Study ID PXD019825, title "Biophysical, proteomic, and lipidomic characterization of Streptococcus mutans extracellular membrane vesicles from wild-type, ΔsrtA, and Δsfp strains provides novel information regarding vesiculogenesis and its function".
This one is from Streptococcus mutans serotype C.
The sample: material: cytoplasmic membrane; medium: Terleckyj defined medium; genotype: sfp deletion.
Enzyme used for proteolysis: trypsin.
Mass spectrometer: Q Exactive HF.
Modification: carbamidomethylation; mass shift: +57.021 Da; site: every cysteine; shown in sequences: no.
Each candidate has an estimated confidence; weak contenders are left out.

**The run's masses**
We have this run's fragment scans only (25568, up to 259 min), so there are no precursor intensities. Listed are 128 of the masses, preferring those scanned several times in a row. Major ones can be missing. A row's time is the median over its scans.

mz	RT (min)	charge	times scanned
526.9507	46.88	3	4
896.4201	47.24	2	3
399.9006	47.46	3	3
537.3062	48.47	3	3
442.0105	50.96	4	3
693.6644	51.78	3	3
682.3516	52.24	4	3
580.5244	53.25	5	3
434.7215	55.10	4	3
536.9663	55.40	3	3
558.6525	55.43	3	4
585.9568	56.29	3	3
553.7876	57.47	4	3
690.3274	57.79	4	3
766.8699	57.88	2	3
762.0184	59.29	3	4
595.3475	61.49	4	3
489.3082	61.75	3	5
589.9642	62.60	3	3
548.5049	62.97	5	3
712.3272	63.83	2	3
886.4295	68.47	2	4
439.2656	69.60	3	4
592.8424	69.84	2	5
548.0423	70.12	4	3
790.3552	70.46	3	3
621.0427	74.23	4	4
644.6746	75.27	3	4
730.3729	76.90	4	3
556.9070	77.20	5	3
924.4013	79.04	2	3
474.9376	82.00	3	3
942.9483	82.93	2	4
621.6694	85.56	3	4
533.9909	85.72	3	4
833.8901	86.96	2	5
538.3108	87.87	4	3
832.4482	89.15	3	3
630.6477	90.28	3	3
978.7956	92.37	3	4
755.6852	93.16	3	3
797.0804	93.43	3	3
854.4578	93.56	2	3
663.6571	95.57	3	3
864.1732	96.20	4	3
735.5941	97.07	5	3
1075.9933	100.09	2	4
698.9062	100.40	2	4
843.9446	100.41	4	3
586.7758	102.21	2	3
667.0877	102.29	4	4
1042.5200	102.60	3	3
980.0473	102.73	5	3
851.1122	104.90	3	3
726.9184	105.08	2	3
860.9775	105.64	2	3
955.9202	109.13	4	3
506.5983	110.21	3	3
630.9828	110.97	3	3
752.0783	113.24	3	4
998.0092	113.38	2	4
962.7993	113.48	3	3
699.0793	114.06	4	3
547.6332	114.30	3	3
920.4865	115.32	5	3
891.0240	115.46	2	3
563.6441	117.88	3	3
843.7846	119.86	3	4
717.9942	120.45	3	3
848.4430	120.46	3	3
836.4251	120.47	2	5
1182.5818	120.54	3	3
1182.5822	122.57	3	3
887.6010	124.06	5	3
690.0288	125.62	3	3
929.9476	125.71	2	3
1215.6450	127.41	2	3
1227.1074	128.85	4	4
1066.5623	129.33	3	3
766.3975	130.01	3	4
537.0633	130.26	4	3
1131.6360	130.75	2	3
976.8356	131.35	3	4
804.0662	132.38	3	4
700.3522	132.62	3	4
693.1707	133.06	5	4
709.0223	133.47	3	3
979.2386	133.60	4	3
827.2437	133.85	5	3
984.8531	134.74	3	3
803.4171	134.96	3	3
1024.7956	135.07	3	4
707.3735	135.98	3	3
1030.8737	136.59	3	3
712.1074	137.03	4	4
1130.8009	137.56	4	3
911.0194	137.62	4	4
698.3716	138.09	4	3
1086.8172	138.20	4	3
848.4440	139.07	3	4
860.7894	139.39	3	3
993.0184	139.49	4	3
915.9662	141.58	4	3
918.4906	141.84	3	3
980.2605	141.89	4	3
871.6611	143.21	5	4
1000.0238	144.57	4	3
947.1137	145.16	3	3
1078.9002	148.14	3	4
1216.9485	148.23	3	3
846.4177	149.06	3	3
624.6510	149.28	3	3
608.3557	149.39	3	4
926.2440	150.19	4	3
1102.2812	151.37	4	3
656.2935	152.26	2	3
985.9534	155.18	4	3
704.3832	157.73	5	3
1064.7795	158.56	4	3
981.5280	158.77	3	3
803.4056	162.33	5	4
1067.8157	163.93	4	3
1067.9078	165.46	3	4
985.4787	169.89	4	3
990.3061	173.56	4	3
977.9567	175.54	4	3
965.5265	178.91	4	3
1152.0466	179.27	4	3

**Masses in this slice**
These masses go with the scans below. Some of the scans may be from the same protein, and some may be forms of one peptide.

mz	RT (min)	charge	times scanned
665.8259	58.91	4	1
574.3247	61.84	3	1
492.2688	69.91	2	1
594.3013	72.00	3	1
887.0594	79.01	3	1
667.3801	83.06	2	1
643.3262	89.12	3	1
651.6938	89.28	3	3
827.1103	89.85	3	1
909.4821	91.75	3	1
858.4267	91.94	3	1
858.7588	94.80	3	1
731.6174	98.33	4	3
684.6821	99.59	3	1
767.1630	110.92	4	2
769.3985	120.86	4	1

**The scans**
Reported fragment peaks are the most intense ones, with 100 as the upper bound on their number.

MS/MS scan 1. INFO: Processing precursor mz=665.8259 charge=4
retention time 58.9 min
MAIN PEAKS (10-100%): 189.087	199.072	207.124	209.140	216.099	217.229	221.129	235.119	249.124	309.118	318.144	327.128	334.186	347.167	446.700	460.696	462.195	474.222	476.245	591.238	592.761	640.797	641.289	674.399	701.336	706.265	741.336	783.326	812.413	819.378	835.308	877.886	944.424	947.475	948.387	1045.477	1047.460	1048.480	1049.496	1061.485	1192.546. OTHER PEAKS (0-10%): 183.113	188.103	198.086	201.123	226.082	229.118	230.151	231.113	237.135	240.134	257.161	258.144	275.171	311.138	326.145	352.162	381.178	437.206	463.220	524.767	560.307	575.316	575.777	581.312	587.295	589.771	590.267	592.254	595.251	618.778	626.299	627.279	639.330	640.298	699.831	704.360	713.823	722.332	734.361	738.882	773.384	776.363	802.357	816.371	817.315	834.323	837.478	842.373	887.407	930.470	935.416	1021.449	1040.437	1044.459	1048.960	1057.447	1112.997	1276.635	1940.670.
Assignments:
- 275.171: y2+
- 476.245: y4+
- 575.316: y5+
- 704.360: y6+
- 819.378: y7+
- 947.475: y8+
- 524.767: y9++
- 581.312: y10++
- 1276.635: y11+
- 738.882: y13++
- 812.413: y14++
- 930.470: y16++
- 216.099: b2+
- 592.761: b10++
- 257.161: y2-H2O+
- 258.144: y2-NH3+
- 802.357: y7-NH3+
- 198.086: b2-H2O+
- 199.072: b2-NH3+
- 326.145: b3-H2O+
- 327.128: b3-NH3+
- 783.326: b7-H2O+
- 460.696: b8-H2O++
- 627.279: b11-H2O++
- 741.336: b13-H2O++
- 188.103: a2+
- 352.162: internal-DHV
- 463.220: internal-FSID
- 474.222: internal-TKDE
Peptide matches: {"QSQVENDHVFSIDLTKDEVSNQK": "99%"}
Source protein: Aminopeptidase (pepC, Q8DVL5)

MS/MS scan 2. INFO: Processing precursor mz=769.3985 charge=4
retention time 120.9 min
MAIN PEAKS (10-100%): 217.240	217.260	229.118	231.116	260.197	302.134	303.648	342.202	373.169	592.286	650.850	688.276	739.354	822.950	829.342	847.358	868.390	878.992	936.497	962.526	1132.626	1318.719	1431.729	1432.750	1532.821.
Assignments:
- 260.197: y2+
- 962.526: y8+
- 1132.626: y10+
- 878.992: y16++
- 231.116: b2+
- 847.358: b8+
- 650.850: y12-NH3++
- 829.342: b8-H2O+
- 302.134: internal-EAT
- 342.202: internal-DIL
- 373.169: internal-ATEA
Peptide matches: {"MVDEATEALGSVDILVNNAGITNDKLMLK": "60%", "none of these": "40%"}
Source protein: 3-oxoacyl-[acyl-carrier-protein] reductase (fabG, A0AAX1K2C8), if the peptide is right

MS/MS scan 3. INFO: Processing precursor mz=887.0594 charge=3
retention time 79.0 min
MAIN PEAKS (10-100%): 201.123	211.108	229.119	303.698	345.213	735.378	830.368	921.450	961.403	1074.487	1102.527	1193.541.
Assignments:
- 735.378: y7+
- 921.450: y9+
- 1193.541: y12+
- 830.368: b7+
- 961.403: b8+
- 1074.487: b9+
- 201.123: internal-LS
Peptide matches: {"EYHASEIMIMCTGSQGESMAALSR": "90%"}
Source protein: Ribonuclease J (rnj, A0AAX1K145)

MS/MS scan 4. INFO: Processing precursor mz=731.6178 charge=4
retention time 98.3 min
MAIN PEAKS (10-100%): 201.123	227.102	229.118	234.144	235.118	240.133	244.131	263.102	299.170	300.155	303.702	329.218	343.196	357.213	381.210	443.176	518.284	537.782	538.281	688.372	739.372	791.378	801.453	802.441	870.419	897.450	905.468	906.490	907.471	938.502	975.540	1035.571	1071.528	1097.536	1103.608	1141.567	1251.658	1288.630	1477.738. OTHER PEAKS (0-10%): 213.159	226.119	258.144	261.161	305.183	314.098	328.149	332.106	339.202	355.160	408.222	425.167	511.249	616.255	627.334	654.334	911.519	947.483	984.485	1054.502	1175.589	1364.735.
Assignments:
- 234.144: y2+
- 381.210: y3+
- 688.372: y6+
- 801.453: y7+
- 938.502: y8+
- 1035.571: y9+
- 518.284: y9++
- 1251.658: y11+
- 1477.738: y13+
- 739.372: y13++
- 870.419: y15++
- 984.485: y17++
- 201.123: b2+
- 258.144: b3+
- 357.213: b4+
- 627.334: b7+
- 1071.528: b11+
- 897.450: b25+++
- 240.133: b3-H2O+
- 339.202: b4-H2O+
- 1054.502: b11-NH3+
- 329.218: a4+
- 227.102: internal-PE
- 229.118: internal-ID
- 235.118: internal-PH
- 261.161: internal-LF
- 263.102: internal-FD
- 314.098: internal-DTD-H2O
- 328.149: internal-PET
- 332.106: internal-DTD
- 343.196: internal-SGVV
- 443.176: internal-DPET
Peptide matches: {"LSGVVNGIDTDLFDPETDPHLAVHFSK": "99%"}
Source protein: Glycogen synthase (glgA, Q8CWX0)

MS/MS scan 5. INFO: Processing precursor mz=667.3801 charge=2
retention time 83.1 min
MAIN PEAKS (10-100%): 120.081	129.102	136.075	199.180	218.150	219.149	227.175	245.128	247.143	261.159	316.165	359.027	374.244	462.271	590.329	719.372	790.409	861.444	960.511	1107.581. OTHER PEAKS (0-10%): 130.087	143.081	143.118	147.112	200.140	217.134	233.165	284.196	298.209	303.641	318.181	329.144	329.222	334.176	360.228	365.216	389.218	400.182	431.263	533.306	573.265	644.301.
Assignments:
- 147.112: y1+
- 218.150: y2+
- 365.216: y3+
- 462.271: y4+
- 533.306: y5+
- 590.329: y6+
- 719.372: y7+
- 790.409: y8+
- 861.444: y9+
- 960.511: y10+
- 1107.581: y11+
- 227.175: b2+
- 374.244: b3+
- 129.102: y1-H2O+
- 130.087: y1-NH3+
- 200.140: y2-H2O+
- 199.180: a2+
- 143.081: internal-AA
- 217.134: internal-PF-CO
- 219.149: internal-FV-CO
- 233.165: internal-LF-CO
- 245.128: internal-PF
- 247.143: internal-FV
- 261.159: internal-LF
- 316.165: internal-APF
- 318.181: internal-FVA
- 329.144: internal-AAEG
- 360.228: internal-LFV
- 389.218: internal-FVAA
- 431.263: internal-LFVA
- 120.081: F immonium
Peptide matches: {"ILFVAAEGAPFAK": "99%"}
Source protein: Glycogen synthase (glgA, Q8CWX0)

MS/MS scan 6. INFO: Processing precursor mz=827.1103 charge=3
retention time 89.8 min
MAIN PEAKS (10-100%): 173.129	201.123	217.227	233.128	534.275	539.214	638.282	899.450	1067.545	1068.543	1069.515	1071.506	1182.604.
Assignments:
- 1069.515: y9+
- 1182.604: y10+
- 201.123: b2+
- 899.450: b8+
- 1067.545: b10-H2O+
- 1068.543: b10-NH3+
- 534.275: b10-H2O++
- 173.129: a2+
- 539.214: internal-PYYD
- 638.282: internal-PYYDV
Peptide matches: {"SLVKNNNEVSVILPYYDVVDAK": "60%", "none of these": "40%"}
Source protein: Glycogen synthase (glgA, Q8CWX0), if the peptide is right

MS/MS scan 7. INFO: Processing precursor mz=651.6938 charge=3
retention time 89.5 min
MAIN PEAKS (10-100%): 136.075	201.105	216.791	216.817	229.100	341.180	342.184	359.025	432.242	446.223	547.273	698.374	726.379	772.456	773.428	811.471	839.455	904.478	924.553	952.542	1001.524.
Assignments:
- 446.223: y4+
- 547.273: y5+
- 773.428: y7+
- 904.478: y8+
- 1001.524: y9+
- 726.379: b6+
- 839.455: b7+
- 952.542: b8+
- 924.553: a8+
- 201.105: internal-PM-CO
- 229.100: internal-PM
- 341.180: internal-PDK
- 342.184: internal-IPM
Peptide matches: {"TEREPIIIPMILTPDKS": "90%"}
Source protein: Ribonuclease J (rnj, A0AAX1K145)

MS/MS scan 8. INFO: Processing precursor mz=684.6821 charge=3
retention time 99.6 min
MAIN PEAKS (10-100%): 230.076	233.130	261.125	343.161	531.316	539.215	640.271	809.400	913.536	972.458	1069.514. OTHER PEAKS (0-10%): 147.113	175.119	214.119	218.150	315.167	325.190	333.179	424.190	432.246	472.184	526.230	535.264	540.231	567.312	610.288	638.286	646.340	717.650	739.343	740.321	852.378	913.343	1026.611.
Assignments:
- 147.113: y1+
- 218.150: y2+
- 333.179: y3+
- 432.246: y4+
- 531.316: y5+
- 646.340: y6+
- 809.400: y7+
- 972.458: y8+
- 1069.514: y9+
- 535.264: y9++
- 472.184: b4+
- 315.167: y3-H2O+
- 640.271: b6-H2O+
- 739.343: b7-H2O+
- 740.321: b7-NH3+
- 343.161: internal-NEV
- 424.190: internal-PYY
- 539.215: internal-PYYD
- 638.286: internal-PYYDV
Peptide matches: {"NNNEVSVILPYYDVVDAK": "99%"}
Source protein: Glycogen synthase (glgA, Q8CWX0)

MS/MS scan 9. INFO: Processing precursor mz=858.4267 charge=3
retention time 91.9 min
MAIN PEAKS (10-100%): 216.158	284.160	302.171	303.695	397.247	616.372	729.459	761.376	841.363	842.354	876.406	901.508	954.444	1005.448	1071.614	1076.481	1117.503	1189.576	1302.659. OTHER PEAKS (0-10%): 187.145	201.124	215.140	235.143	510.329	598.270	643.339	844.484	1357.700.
Assignments:
- 616.372: y6+
- 729.459: y7+
- 844.484: y8+
- 901.508: y9+
- 1071.614: y11+
- 1357.700: y14+
- 598.270: b6+
- 841.363: b8+
- 954.444: b9+
- 1117.503: b10+
Peptide matches: {"AGHFNAQDIYVDGNGIGDIGTAVLR": "90%"}
Source protein: Ribonuclease J (rnj, A0AAX1K145)

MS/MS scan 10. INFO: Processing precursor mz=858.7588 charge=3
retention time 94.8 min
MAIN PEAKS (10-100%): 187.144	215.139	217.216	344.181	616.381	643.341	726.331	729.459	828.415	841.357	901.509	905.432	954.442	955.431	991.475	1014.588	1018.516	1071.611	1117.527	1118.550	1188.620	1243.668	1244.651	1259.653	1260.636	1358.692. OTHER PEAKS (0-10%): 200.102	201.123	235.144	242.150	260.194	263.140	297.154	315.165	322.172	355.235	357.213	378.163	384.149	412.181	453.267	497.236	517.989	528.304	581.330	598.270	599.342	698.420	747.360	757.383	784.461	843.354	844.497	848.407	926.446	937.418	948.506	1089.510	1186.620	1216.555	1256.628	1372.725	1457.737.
Compared with scan 9, the neutral mass is about 1.00 Da heavier. Shared peaks include that scan's b8+, b9+, b10+, y6+, y7+, y8+, y9+ and y11+. Shifted by that mass: that scan's y14+ to 1358.692.
Assignments:
- 616.381: y6+
- 729.459: y7+
- 844.497: y8+
- 901.509: y9+
- 1014.588: y10+
- 1071.611: y11+
- 1186.620: y12+
- 1243.668: y13+
- 1358.692: y14+
- 1457.737: y15+
- 598.270: b6+
- 726.331: b7+
- 841.357: b8+
- 954.442: b9+
- 1117.527: b10+
- 1216.555: b11+
- 599.342: y6-NH3+
- 412.181: b8-H2O++
- 937.418: b9-NH3+
- 926.446: a9+
- 1089.510: a10+
- 200.102: internal-AQ
- 235.144: internal-YV-CO
- 263.140: internal-YV
- 378.163: internal-YVD
Peptide matches: {"AGHFNAQDIYVDGN[Deamidated]GIGDIGTAVLR": "95%"}
Source protein: Ribonuclease J (rnj, A0AAX1K145)

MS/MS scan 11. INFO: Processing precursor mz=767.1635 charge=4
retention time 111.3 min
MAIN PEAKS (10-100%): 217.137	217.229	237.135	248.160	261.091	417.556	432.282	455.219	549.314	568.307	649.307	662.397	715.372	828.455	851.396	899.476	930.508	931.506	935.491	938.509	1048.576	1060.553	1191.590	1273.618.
Assignments:
- 248.160: y2+
- 432.282: y4+
- 237.135: b2+
- 549.314: b6+
- 662.397: b7+
- 935.491: b10+
- 1048.576: b11+
- 938.509: b18++
- 568.307: internal-PKDNI
- 715.372: internal-PKDNIF
Peptide matches: {"VHAGLAIDTGIPKDNIFIMENGDVLALTK": "90%"}
Source protein: Ribonuclease J (rnj, A0AAX1K145)

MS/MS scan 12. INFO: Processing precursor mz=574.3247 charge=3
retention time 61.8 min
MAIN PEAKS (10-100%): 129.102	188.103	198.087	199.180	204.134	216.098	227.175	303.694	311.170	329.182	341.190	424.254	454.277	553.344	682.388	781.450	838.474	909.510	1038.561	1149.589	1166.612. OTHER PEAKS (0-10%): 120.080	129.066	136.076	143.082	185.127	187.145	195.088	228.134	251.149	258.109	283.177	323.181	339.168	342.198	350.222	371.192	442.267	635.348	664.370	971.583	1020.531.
Assignments:
- 204.134: y2+
- 341.190: y3+
- 454.277: y4+
- 553.344: y5+
- 682.388: y6+
- 781.450: y7+
- 838.474: y8+
- 909.510: y9+
- 1038.561: y10+
- 1166.612: y11+
- 227.175: b2+
- 442.267: b4+
- 129.102: y1-H2O+
- 323.181: y3-H2O+
- 664.370: y6-H2O+
- 1020.531: y10-H2O+
- 1149.589: y11-NH3+
- 424.254: b4-H2O+
- 199.180: a2+
- 129.066: internal-AG
- 188.103: internal-NT-CO
- 195.088: internal-HG
- 198.087: internal-NT-H2O
- 216.098: internal-NT
- 228.134: internal-IN
- 251.149: internal-IH
- 258.109: internal-QE
- 311.170: internal-INT-H2O
- 329.182: internal-INT
- 371.192: internal-IQE
Peptide matches: {"LINTIQEAGVEVIHGK": "99%"}
Source protein: Ribonuclease J (rnj, A0AAX1K145)

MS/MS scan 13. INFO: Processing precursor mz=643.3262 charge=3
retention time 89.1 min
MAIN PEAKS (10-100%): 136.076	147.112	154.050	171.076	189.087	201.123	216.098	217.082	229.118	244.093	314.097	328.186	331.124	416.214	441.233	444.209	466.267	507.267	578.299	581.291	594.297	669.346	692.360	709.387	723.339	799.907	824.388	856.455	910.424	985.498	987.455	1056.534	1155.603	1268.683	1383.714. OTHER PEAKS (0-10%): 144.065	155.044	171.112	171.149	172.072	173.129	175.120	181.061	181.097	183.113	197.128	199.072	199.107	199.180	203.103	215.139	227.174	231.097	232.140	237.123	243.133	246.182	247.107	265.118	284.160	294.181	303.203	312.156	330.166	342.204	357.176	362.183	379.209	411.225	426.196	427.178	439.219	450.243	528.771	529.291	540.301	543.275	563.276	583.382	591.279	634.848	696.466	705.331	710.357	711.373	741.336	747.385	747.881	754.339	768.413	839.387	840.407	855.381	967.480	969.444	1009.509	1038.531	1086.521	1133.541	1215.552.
Assignments:
- 147.112: y1+
- 246.182: y2+
- 303.203: y3+
- 466.267: y4+
- 581.291: y5+
- 709.387: y6+
- 856.455: y7+
- 985.498: y8+
- 1056.534: y9+
- 528.771: y9++
- 1155.603: y10+
- 1268.683: y11+
- 634.848: y11++
- 1383.714: y12+
- 692.360: y12++
- 799.907: y14++
- 217.082: b2+
- 330.166: b3+
- 563.276: y5-H2O+
- 967.480: y8-H2O+
- 1038.531: y9-H2O+
- 747.385: y13-H2O++
- 747.881: y13-NH3++
- 199.072: b2-H2O+
- 312.156: b3-H2O+
- 723.339: b13-NH3++
- 189.087: a2+
- 171.112: internal-VA
- 173.129: internal-IS-CO
- 183.113: internal-IS-H2O
- 201.123: internal-IS
- 215.139: internal-EI-CO
- 216.098: internal-SQ
- 229.118: internal-DL
- 243.133: internal-EI
- 244.093: internal-QD
- 328.186: internal-DLV
- 331.124: internal-SQD
- 357.176: internal-QDL
- 444.209: internal-ISQD
- 136.076: Y immonium
Peptide matches: {"SEISQDLVAEFKDYGVK": "99%"}
Source protein: 3-oxoacyl-[acyl-carrier-protein] reductase (fabG, A0AAX1K2C8)
Likely interfering peptide: GNPTLEVEVYTESGAFGR/3 at m/z 642.65, with b2+ 172.072, y1+ 175.120, y2+ 232.140, y3+ 379.209, y4+ 450.243, y5+ 507.267, y6+ 594.297, y8+ 824.388, b8+ 840.407, y9+ 987.455, y10+ 1086.521

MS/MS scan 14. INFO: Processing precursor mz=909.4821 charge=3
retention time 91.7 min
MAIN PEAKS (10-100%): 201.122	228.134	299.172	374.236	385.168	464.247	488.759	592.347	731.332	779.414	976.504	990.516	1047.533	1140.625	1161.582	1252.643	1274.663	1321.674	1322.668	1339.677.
Assignments:
- 464.247: y4+
- 592.347: y5+
- 976.504: y9+
- 488.759: y9++
- 1047.533: y10+
- 1161.582: y11+
- 1274.663: y12+
- 990.516: b9+
- 1252.643: b11+
- 1339.677: b12+
- 1321.674: b12-H2O+
- 1322.668: b12-NH3+
- 201.122: internal-LS
- 228.134: internal-LN
- 385.168: internal-PTAD
Peptide matches: {"KYVGLNLSDYVSIINAPTADKPYGK": "90%"}
Source protein: Aminopeptidase (pepC, Q8DVL5)

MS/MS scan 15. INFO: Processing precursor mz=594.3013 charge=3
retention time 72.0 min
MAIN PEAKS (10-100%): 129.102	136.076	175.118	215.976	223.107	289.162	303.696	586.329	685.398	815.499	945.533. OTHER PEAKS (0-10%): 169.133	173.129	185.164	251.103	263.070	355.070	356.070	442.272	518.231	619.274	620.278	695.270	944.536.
Assignments:
- 175.118: y1+
- 442.272: y4+
- 586.329: y6+
- 685.398: y7+
- 251.103: b2+
- 695.270: b6-H2O+
- 223.107: a2+
- 263.070: internal-DM[Oxidation]
- 136.076: Y immonium
Peptide matches: {"SYTVDM[Oxidation]LGNVVGSPAVR": "90%"}
Source protein: Aminopeptidase (pepC, Q8DVL5)

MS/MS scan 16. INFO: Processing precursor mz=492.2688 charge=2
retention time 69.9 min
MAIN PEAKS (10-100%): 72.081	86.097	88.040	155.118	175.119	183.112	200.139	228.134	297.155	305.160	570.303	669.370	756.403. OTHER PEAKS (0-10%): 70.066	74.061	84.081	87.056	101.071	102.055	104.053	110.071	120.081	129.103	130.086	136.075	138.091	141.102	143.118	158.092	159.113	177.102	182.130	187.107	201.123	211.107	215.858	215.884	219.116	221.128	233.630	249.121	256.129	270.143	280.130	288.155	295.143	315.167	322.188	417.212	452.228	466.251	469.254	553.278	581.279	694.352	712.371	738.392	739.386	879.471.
Assignments:
- 175.119: y1+
- 322.188: y2+
- 469.254: y3+
- 570.303: y4+
- 669.370: y5+
- 756.403: y6+
- 228.134: b2+
- 315.167: b3+
- 158.092: y1-NH3+
- 305.160: y2-NH3+
- 452.228: y3-NH3+
- 553.278: y4-NH3+
- 738.392: y6-H2O+
- 211.107: b2-NH3+
- 297.155: b3-H2O+
- 87.056: a1+
- 200.139: a2+
- 159.113: internal-SV-CO
- 183.112: internal-LS-H2O
- 187.107: internal-SV
- 201.123: internal-LS
- 221.128: internal-TF-CO
- 249.121: internal-TF
- 270.143: internal-SVT-H2O
- 288.155: internal-SVT
- 295.143: internal-FF
- 72.081: V immonium
- 74.061: T immonium
- 86.097: L/I immonium
- 120.081: F immonium
Peptide matches: {"NLSVTFFR": "99%"}
Source protein: Ribonuclease J (rnj, A0AAX1K145)

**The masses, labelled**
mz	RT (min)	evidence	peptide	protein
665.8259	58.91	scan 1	QSQVENDHVFSIDLTKDEVSNQK	pepC
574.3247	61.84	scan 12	LINTIQEAGVEVIHGK	rnj
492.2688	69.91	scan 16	NLSVTFFR	rnj
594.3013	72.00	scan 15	SYTVDM[Oxidation]LGNVVGSPAVR	pepC
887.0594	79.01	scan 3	EYHASEIMIMCTGSQGESMAALSR	rnj
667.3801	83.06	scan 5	ILFVAAEGAPFAK	glgA
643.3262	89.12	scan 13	SEISQDLVAEFKDYGVK	fabG
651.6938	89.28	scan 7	TEREPIIIPMILTPDKS	rnj
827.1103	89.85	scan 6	SLVKNNNEVSVILPYYDVVDAK (uncertain)	glgA, if the peptide is right
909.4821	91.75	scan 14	KYVGLNLSDYVSIINAPTADKPYGK	pepC
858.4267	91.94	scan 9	AGHFNAQDIYVDGNGIGDIGTAVLR	rnj
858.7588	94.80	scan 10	AGHFNAQDIYVDGN[Deamidated]GIGDIGTAVLR	rnj
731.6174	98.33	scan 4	LSGVVNGIDTDLFDPETDPHLAVHFSK	glgA
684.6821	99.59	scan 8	NNNEVSVILPYYDVVDAK	glgA
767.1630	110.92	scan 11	VHAGLAIDTGIPKDNIFIMENGDVLALTK	rnj
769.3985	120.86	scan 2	MVDEATEALGSVDILVNNAGITNDKLMLK (uncertain)	fabG, if the peptide is right

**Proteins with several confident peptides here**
- Scans 1, 14 and 15: 3 peptides of Aminopeptidase (pepC, Q8DVL5). These scans cover residues 42-64 and 250-291 of its 444 residues.
- Scans 3, 7, 9, 10, 11, 12 and 16: 6 peptides of Ribonuclease J (rnj, A0AAX1K145). These scans cover residues 134-141, 289-312, 346-361, 400-428, 434-458 and 544-560 of its 560 residues.
- Scans 4, 5 and 8: 3 peptides of Glycogen synthase (glgA, Q8CWX0). These scans cover residues 3-15, 33-50 and 242-268 of its 476 residues. Scan 6 may belong here too.